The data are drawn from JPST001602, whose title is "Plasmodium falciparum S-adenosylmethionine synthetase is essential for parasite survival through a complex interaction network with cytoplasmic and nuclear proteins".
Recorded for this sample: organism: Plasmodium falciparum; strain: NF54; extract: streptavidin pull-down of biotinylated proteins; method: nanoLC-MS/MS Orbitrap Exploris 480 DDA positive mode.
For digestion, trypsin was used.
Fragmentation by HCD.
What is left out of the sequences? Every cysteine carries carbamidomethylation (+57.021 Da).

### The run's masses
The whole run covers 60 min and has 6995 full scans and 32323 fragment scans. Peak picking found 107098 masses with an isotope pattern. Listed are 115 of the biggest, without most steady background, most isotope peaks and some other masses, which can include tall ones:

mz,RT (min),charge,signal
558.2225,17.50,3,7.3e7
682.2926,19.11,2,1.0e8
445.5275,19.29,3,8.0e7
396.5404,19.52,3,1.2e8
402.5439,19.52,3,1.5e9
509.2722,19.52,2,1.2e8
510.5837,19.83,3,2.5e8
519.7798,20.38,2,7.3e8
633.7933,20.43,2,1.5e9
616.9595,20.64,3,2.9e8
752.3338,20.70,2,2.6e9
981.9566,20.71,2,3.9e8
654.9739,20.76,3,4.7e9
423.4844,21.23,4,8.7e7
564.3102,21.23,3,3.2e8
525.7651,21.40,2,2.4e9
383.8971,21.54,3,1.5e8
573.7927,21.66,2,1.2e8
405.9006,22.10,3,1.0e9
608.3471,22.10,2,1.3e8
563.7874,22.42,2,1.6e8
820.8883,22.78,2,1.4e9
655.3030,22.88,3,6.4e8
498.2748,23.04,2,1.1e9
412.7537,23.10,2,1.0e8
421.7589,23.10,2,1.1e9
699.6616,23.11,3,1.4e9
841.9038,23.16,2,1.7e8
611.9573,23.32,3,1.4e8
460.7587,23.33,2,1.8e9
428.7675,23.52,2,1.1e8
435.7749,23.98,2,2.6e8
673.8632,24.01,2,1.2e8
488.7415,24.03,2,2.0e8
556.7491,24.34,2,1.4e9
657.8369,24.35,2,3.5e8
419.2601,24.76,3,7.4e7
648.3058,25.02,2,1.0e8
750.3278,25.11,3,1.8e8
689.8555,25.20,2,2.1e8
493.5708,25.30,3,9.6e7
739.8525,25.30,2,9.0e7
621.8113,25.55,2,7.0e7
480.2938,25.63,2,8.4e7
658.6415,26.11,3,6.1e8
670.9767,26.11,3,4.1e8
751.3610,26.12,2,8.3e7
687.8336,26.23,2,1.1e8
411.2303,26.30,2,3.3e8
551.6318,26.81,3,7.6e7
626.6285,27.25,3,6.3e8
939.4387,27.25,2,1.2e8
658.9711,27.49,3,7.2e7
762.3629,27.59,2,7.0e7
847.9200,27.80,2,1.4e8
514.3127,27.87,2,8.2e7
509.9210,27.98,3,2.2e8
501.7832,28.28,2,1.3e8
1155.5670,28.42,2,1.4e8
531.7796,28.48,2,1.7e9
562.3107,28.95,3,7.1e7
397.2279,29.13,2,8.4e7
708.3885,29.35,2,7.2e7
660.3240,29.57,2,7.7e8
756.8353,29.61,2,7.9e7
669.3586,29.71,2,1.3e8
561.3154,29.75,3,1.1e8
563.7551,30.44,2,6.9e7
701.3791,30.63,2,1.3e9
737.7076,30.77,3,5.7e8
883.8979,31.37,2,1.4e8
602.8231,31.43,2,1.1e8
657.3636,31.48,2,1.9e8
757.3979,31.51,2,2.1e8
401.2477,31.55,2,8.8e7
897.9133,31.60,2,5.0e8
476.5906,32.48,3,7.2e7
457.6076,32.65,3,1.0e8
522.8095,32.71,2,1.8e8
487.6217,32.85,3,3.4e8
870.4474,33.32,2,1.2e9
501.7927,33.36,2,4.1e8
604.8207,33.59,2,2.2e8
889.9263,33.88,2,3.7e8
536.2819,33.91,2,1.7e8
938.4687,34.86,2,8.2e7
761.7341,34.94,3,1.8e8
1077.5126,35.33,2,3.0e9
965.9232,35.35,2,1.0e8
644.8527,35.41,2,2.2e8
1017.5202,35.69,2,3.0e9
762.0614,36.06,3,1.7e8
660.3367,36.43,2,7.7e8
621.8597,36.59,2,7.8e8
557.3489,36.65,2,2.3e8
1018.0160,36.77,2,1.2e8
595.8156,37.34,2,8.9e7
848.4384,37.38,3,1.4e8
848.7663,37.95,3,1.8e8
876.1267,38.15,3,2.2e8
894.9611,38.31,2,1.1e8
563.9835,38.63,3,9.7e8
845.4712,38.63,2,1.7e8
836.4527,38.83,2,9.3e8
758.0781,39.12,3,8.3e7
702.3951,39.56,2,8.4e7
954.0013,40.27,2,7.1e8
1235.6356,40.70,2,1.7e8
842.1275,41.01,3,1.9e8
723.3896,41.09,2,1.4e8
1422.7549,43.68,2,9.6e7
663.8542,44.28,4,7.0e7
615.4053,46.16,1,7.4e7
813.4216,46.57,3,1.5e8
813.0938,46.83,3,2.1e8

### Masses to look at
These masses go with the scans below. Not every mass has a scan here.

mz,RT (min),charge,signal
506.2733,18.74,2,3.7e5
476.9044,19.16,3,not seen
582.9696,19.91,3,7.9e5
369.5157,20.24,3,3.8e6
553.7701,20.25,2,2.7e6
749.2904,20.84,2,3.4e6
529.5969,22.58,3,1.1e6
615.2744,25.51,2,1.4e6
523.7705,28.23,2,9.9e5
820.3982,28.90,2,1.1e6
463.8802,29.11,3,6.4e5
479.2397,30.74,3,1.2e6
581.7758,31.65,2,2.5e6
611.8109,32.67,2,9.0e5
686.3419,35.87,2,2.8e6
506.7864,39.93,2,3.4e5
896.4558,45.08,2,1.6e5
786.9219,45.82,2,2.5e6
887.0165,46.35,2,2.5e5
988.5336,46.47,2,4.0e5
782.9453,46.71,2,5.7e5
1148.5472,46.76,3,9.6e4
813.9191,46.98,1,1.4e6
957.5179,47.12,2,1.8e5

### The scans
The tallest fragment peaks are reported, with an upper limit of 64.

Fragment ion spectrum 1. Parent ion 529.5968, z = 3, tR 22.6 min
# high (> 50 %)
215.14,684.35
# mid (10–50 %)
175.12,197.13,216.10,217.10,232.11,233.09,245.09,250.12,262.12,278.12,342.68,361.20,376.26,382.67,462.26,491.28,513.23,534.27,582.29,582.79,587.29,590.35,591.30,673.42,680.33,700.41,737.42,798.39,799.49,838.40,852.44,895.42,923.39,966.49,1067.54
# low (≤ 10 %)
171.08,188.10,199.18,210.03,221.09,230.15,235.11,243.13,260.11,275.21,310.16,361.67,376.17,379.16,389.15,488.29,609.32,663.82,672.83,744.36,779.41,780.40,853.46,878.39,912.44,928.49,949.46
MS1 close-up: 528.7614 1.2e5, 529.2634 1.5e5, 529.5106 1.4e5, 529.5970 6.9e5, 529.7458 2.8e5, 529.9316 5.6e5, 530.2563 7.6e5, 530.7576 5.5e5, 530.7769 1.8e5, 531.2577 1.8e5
Potential peptides: {"EIYNTNDFVDTKK": "almost certain"}
Assigned peaks:
- 215.14: a2
- 491.28: y4
- 590.35: y5
- 737.42: y6
- 582.79: y10-NH3++
- 582.29: y10-H2O++
- 376.26: y3
- 966.49: y8
- 852.44: y7
- 1067.54: y9
- 591.30: y10++
- 534.27: y9++
- 672.83: y11++
- 243.13: b2
- 663.82: y11-H2O++
- 275.21: y2
- 949.46: y8-NH3
- 379.16: internal YNT
Probably co-isolated: FNNPPEWR/2 at m/z 530.26, with y1 175.12, b2 262.12, y2 361.20, y4 587.29, y5 684.35, y6 798.39, y7 912.44

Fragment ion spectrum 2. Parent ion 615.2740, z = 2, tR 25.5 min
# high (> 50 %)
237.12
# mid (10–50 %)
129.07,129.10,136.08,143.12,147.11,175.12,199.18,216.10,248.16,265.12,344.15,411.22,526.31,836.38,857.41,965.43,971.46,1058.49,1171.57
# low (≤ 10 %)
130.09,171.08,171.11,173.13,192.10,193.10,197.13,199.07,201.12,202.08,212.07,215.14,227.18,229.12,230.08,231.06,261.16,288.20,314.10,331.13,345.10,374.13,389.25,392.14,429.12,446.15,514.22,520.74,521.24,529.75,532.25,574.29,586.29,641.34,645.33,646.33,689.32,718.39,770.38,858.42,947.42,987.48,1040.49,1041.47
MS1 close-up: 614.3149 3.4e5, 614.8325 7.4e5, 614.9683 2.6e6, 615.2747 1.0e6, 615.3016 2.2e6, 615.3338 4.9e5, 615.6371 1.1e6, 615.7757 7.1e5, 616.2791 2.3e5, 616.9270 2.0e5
Potential peptides: {"TYEFDYYTK": "almost certain"}
Assigned peaks:
- 237.12: a2
- 136.08: immonium Y
- 965.43: y7
- 265.12: b2
- 129.10: y1-H2O
- 836.38: y6
- 248.16: y2
- 147.11: y1
- 411.22: y3
- 574.29: y4
- 392.14: internal EFD
- 689.32: y5
- 130.09: y1-NH3
- 947.42: y7-H2O
- 374.13: internal EFD-H2O
Probably co-isolated: TNDDLLLSNSEDHTIR/3 at m/z 614.97, with y1 175.12, b2 216.10, y2 288.20, b3 331.13, y3 389.25, b4 446.15, y4 526.31, y5 641.34, y6 770.38, y7 857.41, y8 971.46, y9 1058.49, y10 1171.57

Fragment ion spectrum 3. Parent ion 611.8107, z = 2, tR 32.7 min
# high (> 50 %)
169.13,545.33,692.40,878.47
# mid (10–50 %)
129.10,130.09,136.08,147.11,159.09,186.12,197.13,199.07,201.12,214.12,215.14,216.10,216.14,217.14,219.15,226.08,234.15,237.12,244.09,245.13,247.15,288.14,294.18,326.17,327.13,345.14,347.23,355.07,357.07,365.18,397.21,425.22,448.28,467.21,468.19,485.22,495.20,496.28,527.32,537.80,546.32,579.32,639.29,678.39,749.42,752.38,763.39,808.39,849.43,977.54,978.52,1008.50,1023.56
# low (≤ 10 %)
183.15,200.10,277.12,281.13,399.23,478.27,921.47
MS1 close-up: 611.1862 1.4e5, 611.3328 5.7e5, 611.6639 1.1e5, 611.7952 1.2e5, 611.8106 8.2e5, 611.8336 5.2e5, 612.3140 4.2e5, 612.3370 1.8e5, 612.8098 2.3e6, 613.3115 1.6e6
Potential peptides: {"ENTWFPTLSK": "almost certain"}
Assigned peaks:
- 545.33: y5
- 878.47: y7
- 692.40: y6
- 159.09: immonium W
- 234.15: y2
- 129.10: y1-H2O
- 147.11: y1
- 226.08: b2-H2O
- 327.13: b3-H2O
- 130.09: y1-NH3
- 244.09: b2
- 347.23: y3
- 216.14: y2-H2O
- 216.10: a2
- 527.32: y5-H2O
- 448.28: y4
- 345.14: b3
- 399.23: internal PTLS
Probably co-isolated: FPVEAVTIMSK/2 at m/z 611.33, with b2 245.13, y3 365.18, y4 478.27, y5 579.32, y6 678.39, y7 749.42, y9 977.54

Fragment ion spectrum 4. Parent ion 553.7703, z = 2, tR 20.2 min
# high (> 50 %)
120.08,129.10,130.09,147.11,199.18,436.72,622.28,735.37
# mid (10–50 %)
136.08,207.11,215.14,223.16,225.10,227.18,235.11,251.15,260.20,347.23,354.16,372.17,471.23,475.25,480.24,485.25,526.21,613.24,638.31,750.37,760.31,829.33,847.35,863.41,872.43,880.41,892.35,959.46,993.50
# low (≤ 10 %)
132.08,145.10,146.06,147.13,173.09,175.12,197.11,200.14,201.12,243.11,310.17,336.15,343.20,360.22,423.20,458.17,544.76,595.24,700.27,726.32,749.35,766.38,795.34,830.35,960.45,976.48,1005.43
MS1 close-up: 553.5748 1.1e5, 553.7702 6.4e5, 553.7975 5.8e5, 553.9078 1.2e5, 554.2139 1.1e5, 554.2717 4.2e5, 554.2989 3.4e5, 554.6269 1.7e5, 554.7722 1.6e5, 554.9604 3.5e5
Potential peptides: {"FSHLCDSLK": "almost certain"}
Assigned peaks:
- 129.10: y1-H2O
- 147.11: y1
- 436.72: y7++
- 120.08: immonium F
- 735.37: y6
- 130.09: y1-NH3
- 622.28: y5
- 480.24: y8++
- 372.17: b3
- 207.11: a2
- 872.43: y7
- 347.23: y3
- 354.16: b3-H2O
- 251.15: internal HL
- 225.10: internal SH
- 847.35: b7
- 959.46: y8
- 760.31: b6
- 260.20: y2
- 485.25: b4
- 829.33: b7-H2O
- 526.21: internal HLCD
- 471.23: y8-H2O++
- 235.11: b2
- 223.16: internal HL-CO
- 201.12: internal SL
- 197.11: internal SH-CO
Probably co-isolated: ILNQYDNVK/2 at m/z 553.80, with b2 227.18, y3 360.22, y4 475.25, y6 766.38, y7 880.41, y8 993.50

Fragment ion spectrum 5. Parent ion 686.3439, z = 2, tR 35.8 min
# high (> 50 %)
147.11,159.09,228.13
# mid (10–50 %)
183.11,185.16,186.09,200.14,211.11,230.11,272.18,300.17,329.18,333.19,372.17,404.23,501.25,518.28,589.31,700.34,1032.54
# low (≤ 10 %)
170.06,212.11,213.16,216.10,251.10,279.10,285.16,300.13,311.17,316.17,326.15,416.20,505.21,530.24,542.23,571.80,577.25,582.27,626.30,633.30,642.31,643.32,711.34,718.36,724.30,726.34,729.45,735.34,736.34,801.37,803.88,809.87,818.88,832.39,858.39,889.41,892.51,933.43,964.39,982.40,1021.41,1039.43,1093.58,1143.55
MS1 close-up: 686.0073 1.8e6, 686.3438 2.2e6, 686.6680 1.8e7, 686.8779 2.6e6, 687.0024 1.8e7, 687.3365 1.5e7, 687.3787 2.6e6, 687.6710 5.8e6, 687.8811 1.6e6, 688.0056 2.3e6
Potential peptides: {"YDSNYLENLLK": "highly likely"}
Assigned peaks:
- 147.11: y1
- 300.17: y5-NH3++
- 729.45: y6
- 279.10: b2
- 251.10: a2
- 892.51: y7
- 1093.58: y9

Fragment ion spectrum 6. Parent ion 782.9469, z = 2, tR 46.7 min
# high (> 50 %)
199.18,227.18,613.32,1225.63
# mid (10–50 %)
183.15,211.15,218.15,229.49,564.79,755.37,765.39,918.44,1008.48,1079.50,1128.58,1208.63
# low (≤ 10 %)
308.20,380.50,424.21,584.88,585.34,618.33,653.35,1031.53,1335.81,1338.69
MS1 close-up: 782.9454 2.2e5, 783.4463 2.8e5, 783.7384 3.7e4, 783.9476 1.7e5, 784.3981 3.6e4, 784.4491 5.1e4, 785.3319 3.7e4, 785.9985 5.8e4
Potential peptides: {"ILLPPLYFFNEAK": "almost certain"}
Assigned peaks:
- 613.32: y10++
- 227.18: b2
- 1225.63: y10
- 199.18: a2
- 1128.58: y9
- 564.79: y9++
- 211.15: internal LP
- 918.44: y7
- 218.15: y2
- 183.15: internal LP-CO
- 755.37: y6
- 765.39: internal PPLYFF
- 1338.69: y11
- 1031.53: y8

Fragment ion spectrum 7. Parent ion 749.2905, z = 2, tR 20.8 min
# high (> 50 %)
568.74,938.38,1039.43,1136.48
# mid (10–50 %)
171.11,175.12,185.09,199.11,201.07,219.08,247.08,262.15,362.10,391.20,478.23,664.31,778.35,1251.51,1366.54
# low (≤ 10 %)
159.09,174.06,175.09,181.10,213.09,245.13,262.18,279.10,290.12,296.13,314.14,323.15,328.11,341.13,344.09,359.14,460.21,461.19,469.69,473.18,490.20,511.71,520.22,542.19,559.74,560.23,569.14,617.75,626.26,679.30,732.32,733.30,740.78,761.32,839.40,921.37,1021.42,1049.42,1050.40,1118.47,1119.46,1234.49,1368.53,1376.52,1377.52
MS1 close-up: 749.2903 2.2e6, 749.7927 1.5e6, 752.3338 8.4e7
Potential peptides: {"MDDPTCNWSESR": "almost certain"}
Assigned peaks:
- 1136.48: y9
- 938.38: y7
- 568.74: y9++
- 1039.43: y8
- 478.23: y4
- 778.35: y6
- 262.15: y2
- 664.31: y5
- 362.10: b3
- 247.08: b2
- 171.11: internal PT-CO
- 1251.51: y10
- 219.08: a2
- 1366.54: y11
- 199.11: internal PT
- 175.12: y1
- 185.09: internal DP-CO
- 391.20: y3
- 159.09: immonium W
- 1119.46: y9-NH3
- 560.23: y9-NH3++
- 1118.47: y9-H2O
- 314.14: internal DPT
- 626.26: y10++
- 341.13: internal PTC-H2O
- 1021.42: y8-H2O
- 761.32: y6-NH3
- 213.09: internal DP
- 520.22: y8++
- 296.13: internal DPT-H2O
- 359.14: internal PTC
- 181.10: internal PT-H2O
- 344.09: b3-H2O
- 617.75: y10-NH3++
- 559.74: y9-H2O++
- 542.19: b5-H2O
- 740.78: p-NH3++
- 1234.49: y10-NH3
- 460.21: y4-H2O
- 490.20: internal WSES
- 469.69: y7++
- 328.11: internal DDP
- 245.13: y2-NH3

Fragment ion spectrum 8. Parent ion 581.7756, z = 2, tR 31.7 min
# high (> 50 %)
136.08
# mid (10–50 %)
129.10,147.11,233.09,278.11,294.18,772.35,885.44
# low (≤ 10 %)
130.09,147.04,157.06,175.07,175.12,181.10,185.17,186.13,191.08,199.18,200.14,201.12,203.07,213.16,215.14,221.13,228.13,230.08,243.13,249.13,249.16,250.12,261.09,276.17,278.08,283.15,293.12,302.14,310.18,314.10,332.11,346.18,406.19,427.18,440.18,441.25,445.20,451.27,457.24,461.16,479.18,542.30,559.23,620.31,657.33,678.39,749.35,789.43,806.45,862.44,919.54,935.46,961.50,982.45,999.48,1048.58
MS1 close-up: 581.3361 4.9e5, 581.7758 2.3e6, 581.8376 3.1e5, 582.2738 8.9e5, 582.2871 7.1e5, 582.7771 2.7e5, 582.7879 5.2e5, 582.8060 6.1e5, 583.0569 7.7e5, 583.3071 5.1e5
Potential peptides: {"YNIDDTFFK": "almost certain"}
Assigned peaks:
- 136.08: immonium Y
- 278.11: b2
- 885.44: y7
- 772.35: y6
- 294.18: y2
- 147.11: y1
- 129.10: y1-H2O
- 999.48: y8
- 657.33: y5
- 261.09: b2-NH3
- 542.30: y4
- 130.09: y1-NH3
- 982.45: y8-NH3
- 441.25: y3
- 250.12: a2
- 332.11: internal DDT
- 200.14: internal NI-CO
- 228.13: internal NI
- 314.10: internal DDT-H2O
- 445.20: internal IDDT
- 276.17: y2-H2O
- 479.18: internal DDTF
- 249.13: internal TF
- 221.13: internal TF-CO

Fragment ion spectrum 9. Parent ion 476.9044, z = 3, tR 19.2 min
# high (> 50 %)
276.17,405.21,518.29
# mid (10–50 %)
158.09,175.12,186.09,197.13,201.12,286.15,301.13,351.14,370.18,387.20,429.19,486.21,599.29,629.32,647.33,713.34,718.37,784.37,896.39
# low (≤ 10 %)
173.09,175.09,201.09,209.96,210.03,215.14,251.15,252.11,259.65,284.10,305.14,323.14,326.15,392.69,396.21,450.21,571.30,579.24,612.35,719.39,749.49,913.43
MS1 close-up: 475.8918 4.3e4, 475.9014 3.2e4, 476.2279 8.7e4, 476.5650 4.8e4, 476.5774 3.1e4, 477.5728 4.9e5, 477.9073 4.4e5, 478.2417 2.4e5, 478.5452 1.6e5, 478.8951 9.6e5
Potential peptides: none found

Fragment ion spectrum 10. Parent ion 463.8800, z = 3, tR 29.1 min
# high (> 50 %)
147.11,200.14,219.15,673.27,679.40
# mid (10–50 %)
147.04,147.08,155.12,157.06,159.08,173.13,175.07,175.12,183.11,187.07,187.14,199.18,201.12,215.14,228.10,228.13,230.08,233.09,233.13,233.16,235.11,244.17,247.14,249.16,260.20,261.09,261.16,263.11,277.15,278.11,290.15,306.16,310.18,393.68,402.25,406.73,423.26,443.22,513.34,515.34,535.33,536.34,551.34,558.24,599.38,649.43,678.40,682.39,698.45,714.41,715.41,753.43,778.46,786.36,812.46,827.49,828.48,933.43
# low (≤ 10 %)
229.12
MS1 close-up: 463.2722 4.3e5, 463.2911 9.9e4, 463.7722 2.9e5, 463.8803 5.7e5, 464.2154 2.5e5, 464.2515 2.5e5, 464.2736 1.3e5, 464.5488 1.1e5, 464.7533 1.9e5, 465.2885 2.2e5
Potential peptides: {"NINDFLDDHMR": "almost certain"}
Assigned peaks:
- 200.14: a2
- 673.27: y5
- 786.36: y6
- 175.12: y1
- 443.22: y3
- 933.43: y7
- 558.24: y4
- 228.13: b2
- 393.68: y6++
- 306.16: y2

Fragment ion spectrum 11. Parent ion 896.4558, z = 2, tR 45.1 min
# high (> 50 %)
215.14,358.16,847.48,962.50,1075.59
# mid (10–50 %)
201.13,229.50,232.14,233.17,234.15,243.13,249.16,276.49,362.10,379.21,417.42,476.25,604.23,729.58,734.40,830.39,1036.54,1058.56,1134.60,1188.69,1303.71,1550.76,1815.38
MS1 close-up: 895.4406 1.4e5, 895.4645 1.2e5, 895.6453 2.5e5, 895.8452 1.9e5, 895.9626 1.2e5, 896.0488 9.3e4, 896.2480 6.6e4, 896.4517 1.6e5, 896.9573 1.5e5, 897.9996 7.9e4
Potential peptides: {"LEDMDILDINQIFGR": "almost certain"}
Assigned peaks:
- 1075.59: y9
- 962.50: y8
- 847.48: y7
- 358.16: b3
- 215.14: a2
- 243.13: b2
- 604.23: b5
- 1188.69: y10
- 362.10: internal DMD
- 1303.71: y11
- 734.40: y6
- 232.14: y2
- 379.21: y3
- 830.39: b7
- 1058.56: y9-NH3

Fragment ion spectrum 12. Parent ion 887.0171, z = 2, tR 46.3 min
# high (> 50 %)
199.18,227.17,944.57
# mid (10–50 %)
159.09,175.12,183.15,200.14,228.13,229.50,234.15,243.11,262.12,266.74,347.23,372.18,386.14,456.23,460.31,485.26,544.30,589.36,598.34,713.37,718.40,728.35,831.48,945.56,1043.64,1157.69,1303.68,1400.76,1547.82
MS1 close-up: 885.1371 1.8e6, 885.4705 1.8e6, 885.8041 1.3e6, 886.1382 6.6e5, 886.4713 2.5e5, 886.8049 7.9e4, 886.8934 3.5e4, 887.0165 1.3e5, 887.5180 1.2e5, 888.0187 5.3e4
Potential peptides: {"LIFNQNVLIEEILSK": "almost certain"}
Assigned peaks:
- 199.18: a2
- 944.57: y8
- 227.17: b2
- 718.40: y6
- 831.48: y7
- 1043.64: y9
- 1157.69: y10
- 234.15: y2
- 262.12: internal FN
- 347.23: y3
- 485.26: internal LIEE
- 243.11: internal NQ
- 713.37: b6-NH3
- 598.34: b5-H2O
- 460.31: y4
- 589.36: y5

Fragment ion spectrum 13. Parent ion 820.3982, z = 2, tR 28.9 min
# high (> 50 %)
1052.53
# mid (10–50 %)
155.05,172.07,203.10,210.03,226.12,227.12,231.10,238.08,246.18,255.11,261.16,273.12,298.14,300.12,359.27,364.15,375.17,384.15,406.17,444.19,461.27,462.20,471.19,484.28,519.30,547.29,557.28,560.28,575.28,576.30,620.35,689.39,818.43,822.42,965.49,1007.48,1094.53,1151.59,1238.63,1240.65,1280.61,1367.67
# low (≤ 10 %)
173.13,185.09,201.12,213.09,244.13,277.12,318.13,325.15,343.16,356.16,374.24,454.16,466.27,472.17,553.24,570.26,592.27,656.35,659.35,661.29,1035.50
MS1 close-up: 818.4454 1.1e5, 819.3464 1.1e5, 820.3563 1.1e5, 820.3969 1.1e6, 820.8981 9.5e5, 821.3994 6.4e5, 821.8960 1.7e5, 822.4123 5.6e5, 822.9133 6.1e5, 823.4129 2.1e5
Potential peptides: {"GNTESVSFEIDSINK": "almost certain"}
Assigned peaks:
- 1052.53: y9
- 1238.63: y11
- 261.16: y2
- 461.27: y4
- 576.30: y5
- 172.07: b2
- 965.49: y8
- 255.11: b3-H2O
- 273.12: b3
- 1151.59: y10
- 689.39: y6
- 818.43: y7
- 384.15: b4-H2O
- 231.10: internal TE
- 1367.67: y12
- 155.05: b2-NH3
- 300.12: internal TES-H2O
- 364.15: internal SFE
- 203.10: internal TE-CO
- 471.19: b5-H2O
- 201.12: internal SI
- 318.13: internal TES
- 213.09: internal TE-H2O
- 173.13: internal SI-CO
- 1035.50: y9-NH3
- 374.24: y3
- 472.17: b5-NH3
- 570.26: b6-H2O
- 277.12: internal FE
- 244.13: y2-NH3

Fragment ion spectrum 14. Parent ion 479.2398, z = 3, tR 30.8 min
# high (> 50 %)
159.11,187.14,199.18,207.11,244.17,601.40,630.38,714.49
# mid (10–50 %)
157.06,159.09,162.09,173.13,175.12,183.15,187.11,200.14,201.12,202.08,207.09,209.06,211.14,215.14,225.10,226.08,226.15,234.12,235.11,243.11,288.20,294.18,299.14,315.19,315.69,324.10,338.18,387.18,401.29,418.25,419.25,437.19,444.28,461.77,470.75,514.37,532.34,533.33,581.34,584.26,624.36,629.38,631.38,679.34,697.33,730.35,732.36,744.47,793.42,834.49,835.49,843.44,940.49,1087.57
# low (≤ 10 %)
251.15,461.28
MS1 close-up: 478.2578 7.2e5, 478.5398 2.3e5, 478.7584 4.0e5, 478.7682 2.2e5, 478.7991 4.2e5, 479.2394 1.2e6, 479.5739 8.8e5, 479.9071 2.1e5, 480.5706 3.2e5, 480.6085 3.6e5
Potential peptides: {"FSNFDMIHSLPK": "highly likely"}
Assigned peaks:
- 244.17: y2
- 207.11: a2
- 940.49: y8
- 235.11: b2
- 581.34: y5
- 226.15: y2-H2O
- 444.28: y4
- 1087.57: y9
- 470.75: y8++

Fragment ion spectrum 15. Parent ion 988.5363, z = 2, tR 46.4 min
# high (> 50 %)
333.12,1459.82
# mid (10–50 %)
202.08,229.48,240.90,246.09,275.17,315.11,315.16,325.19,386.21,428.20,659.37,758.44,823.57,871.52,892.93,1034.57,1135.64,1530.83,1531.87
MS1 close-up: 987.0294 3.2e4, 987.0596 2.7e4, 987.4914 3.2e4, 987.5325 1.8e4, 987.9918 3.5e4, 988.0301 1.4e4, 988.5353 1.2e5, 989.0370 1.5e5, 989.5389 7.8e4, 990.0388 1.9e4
Potential peptides: {"MNSIAPNLTYLVGDLVGAK": "almost certain"}
Assigned peaks:
- 1459.82: y14
- 333.12: b3
- 315.11: b3-H2O
- 659.37: y7
- 758.44: y8
- 246.09: b2
- 1135.64: y11
- 871.52: y9
- 202.08: internal NS
- 428.20: b4-H2O
- 325.19: internal PNL
- 275.17: y3

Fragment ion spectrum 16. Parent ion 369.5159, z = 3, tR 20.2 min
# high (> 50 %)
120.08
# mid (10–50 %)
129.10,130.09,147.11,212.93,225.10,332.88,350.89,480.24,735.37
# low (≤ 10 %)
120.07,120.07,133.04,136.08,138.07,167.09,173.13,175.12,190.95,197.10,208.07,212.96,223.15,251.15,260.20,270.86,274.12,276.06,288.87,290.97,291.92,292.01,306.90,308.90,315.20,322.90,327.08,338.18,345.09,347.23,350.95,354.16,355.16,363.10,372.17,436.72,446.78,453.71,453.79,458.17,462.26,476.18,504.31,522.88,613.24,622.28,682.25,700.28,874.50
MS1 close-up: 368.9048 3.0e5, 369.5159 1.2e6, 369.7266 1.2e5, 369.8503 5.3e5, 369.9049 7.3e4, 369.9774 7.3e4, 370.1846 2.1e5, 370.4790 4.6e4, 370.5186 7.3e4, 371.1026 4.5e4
The same neutral mass as scan 4, in a different charge state and at about the same time. The peaks in common include scan 4's b3, y1, y2, y3, y5, y6, y7++ and y8++.
Potential peptides: {"FSHLCDSLK": "almost certain"}
Assigned peaks:
- 120.08: immonium F
- 225.10: internal SH
- 147.11: y1
- 129.10: y1-H2O
- 735.37: y6
- 130.09: y1-NH3
- 480.24: y8++
- 436.72: y7++
- 622.28: y5
- 347.23: y3
- 338.18: internal SHL
- 197.10: internal SH-CO
- 462.26: y4
- 372.17: b3
- 133.04: immonium C(cam)
- 260.20: y2
- 354.16: b3-H2O
- 476.18: internal LCDS
- 223.15: internal HL-CO
- 345.09: internal CDS-H2O
- 274.12: internal LC
- 363.10: internal CDS
- 276.06: internal CD
- 251.15: internal HL

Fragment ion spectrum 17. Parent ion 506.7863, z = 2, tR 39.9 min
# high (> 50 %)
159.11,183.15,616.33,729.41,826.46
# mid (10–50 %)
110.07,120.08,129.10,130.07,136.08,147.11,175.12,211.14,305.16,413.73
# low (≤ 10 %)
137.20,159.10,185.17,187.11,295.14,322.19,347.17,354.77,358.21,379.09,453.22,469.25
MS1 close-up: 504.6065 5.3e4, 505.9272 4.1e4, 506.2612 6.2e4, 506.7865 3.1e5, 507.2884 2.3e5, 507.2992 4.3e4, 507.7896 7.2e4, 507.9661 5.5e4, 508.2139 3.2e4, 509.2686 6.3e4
Potential peptides: {"SVPIFFFR": "almost certain"}
Assigned peaks:
- 616.33: y4
- 159.11: a2
- 183.15: internal PI-CO
- 826.46: y6
- 729.41: y5
- 211.14: internal PI
- 120.08: immonium F
- 175.12: y1
- 413.73: y6++
- 305.16: y2-NH3
- 469.25: y3
- 358.21: internal PIF
- 322.19: y2
- 187.11: b2
- 295.14: internal FF

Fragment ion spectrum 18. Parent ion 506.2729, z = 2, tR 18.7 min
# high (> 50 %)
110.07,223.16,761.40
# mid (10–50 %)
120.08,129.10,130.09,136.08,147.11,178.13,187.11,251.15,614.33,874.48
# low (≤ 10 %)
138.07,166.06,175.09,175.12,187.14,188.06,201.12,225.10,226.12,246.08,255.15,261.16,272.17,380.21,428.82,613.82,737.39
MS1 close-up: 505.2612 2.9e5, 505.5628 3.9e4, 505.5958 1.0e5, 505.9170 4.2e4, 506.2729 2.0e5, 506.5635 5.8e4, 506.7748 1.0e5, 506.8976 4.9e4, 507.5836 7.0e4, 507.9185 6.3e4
Potential peptides: {"HIFVENPR": "almost certain"}
Assigned peaks:
- 761.40: y6
- 110.07: immonium H
- 223.16: a2
- 251.15: b2
- 874.48: y7
- 120.08: immonium F
- 614.33: y5
- 255.15: y2-NH3
- 380.21: b3-H2O
- 175.12: y1
- 272.17: y2
- 261.16: internal IF

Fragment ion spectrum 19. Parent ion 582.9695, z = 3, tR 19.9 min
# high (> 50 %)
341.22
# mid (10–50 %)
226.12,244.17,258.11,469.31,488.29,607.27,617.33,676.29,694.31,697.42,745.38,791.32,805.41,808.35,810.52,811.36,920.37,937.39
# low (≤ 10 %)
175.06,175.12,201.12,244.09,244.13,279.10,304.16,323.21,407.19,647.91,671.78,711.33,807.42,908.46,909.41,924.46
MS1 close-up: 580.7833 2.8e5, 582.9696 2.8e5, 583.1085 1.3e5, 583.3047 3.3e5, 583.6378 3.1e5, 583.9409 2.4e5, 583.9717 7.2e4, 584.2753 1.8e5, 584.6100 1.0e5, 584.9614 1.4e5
Potential peptides: {"KYDEASNELLDKPPK": "almost certain"}
Assigned peaks:
- 341.22: y3
- 697.42: y6
- 937.39: b8
- 469.31: y4
- 808.35: b7
- 244.17: y2
- 694.31: b6
- 791.32: b7-NH3
- 607.27: b5
- 920.37: b8-NH3
- 676.29: b6-H2O
- 244.09: internal NE
- 323.21: y3-H2O
- 279.10: internal YD
- 407.19: b3

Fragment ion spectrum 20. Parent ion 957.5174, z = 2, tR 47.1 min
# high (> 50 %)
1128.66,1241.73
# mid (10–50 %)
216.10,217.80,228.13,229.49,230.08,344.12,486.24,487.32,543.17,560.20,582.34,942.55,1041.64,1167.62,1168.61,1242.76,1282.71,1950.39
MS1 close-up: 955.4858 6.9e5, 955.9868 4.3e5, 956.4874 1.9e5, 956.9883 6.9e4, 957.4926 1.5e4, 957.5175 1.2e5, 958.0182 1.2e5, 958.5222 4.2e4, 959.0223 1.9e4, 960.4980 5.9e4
Potential peptides: {"NDNTDILSVNDLINLIK": "almost certain"}
Assigned peaks:
- 1128.66: y10
- 1241.73: y11
- 560.20: b5
- 487.32: y4
- 230.08: b2
- 942.55: y8
- 543.17: b5-NH3
- 216.10: internal NT
- 1041.64: y9
- 344.12: b3
- 228.13: internal IN

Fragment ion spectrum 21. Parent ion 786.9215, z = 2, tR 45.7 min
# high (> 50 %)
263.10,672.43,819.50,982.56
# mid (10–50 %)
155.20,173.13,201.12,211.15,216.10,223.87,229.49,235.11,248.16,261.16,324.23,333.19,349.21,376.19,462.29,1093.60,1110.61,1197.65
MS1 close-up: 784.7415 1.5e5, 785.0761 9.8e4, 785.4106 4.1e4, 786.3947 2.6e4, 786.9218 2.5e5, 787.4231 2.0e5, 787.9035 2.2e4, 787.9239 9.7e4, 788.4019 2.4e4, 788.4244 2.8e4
Potential peptides: {"FDLSQYFPLLTTK": "almost certain"}
Assigned peaks:
- 672.43: y6
- 263.10: b2
- 982.56: y8
- 819.50: y7
- 235.11: a2
- 349.21: y3
- 1197.65: y10
- 1093.60: y9-NH3
- 201.12: internal LS
- 324.23: internal PLL
- 462.29: y4
- 1110.61: y9
- 216.10: internal SQ
- 376.19: b3
- 211.15: internal PL
- 248.16: y2
- 173.13: internal LS-CO

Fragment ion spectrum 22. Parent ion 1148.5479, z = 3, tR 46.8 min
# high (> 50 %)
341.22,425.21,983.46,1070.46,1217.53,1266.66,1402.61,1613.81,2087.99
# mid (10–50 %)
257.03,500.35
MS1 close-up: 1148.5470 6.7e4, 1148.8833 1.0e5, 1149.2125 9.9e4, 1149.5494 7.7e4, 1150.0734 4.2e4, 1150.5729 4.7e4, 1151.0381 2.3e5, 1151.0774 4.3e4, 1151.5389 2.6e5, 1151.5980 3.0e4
Potential peptides: {"NILTTWGDALTDQEAIDALNAFSSEDNIDYK": "about even"}
Assigned peaks:
- 1217.53: y10
- 1070.46: y9
- 1402.61: y12
- 425.21: y3
- 341.22: b3

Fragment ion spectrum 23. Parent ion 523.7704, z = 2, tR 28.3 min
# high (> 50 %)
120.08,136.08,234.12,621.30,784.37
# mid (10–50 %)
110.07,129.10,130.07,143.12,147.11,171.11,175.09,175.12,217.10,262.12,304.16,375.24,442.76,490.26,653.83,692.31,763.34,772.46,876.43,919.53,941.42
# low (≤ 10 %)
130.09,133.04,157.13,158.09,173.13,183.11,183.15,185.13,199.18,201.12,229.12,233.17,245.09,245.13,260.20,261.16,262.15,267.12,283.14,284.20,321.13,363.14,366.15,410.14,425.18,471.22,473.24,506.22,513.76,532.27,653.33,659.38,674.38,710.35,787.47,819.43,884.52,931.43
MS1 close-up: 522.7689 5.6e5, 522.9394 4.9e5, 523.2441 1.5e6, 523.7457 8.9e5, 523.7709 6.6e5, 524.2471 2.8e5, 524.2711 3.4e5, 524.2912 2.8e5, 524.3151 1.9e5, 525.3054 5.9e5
Potential peptides: {"GILACLDER": "almost certain"}
Assigned peaks:
- 143.12: a2
- 763.34: y6
- 175.12: y1
- 692.31: y5
- 876.43: y7
- 304.16: y2
- 171.11: b2
- 284.20: b3
- 158.09: y1-NH3
- 532.27: y4
- 133.04: immonium C(cam)
Probably co-isolated: NFYMDLSR/2 at m/z 523.24, with b2 262.12, y2 262.15, y3 375.24, b3 425.18, y4 490.26, y5 621.30, y6 784.37, y7 931.43

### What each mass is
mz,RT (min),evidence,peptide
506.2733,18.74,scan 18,HIFVENPR
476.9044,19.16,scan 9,unassigned
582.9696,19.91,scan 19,KYDEASNELLDKPPK
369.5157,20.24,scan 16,FSHLCDSLK
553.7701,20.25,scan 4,FSHLCDSLK
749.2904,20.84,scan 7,MDDPTCNWSESR
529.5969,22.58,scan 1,EIYNTNDFVDTKK
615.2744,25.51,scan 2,TYEFDYYTK
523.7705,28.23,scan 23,GILACLDER
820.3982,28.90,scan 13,GNTESVSFEIDSINK
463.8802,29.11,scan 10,NINDFLDDHMR
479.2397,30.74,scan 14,FSNFDMIHSLPK
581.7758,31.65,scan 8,YNIDDTFFK
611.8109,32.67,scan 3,ENTWFPTLSK
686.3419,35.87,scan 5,YDSNYLENLLK
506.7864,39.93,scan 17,SVPIFFFR
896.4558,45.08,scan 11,LEDMDILDINQIFGR
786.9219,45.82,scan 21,FDLSQYFPLLTTK
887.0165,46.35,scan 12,LIFNQNVLIEEILSK
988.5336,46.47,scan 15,MNSIAPNLTYLVGDLVGAK
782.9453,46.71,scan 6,ILLPPLYFFNEAK
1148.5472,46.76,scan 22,NILTTWGDALTDQEAIDALNAFSSEDNIDYK (uncertain)
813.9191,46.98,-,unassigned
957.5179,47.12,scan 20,NDNTDILSVNDLINLIK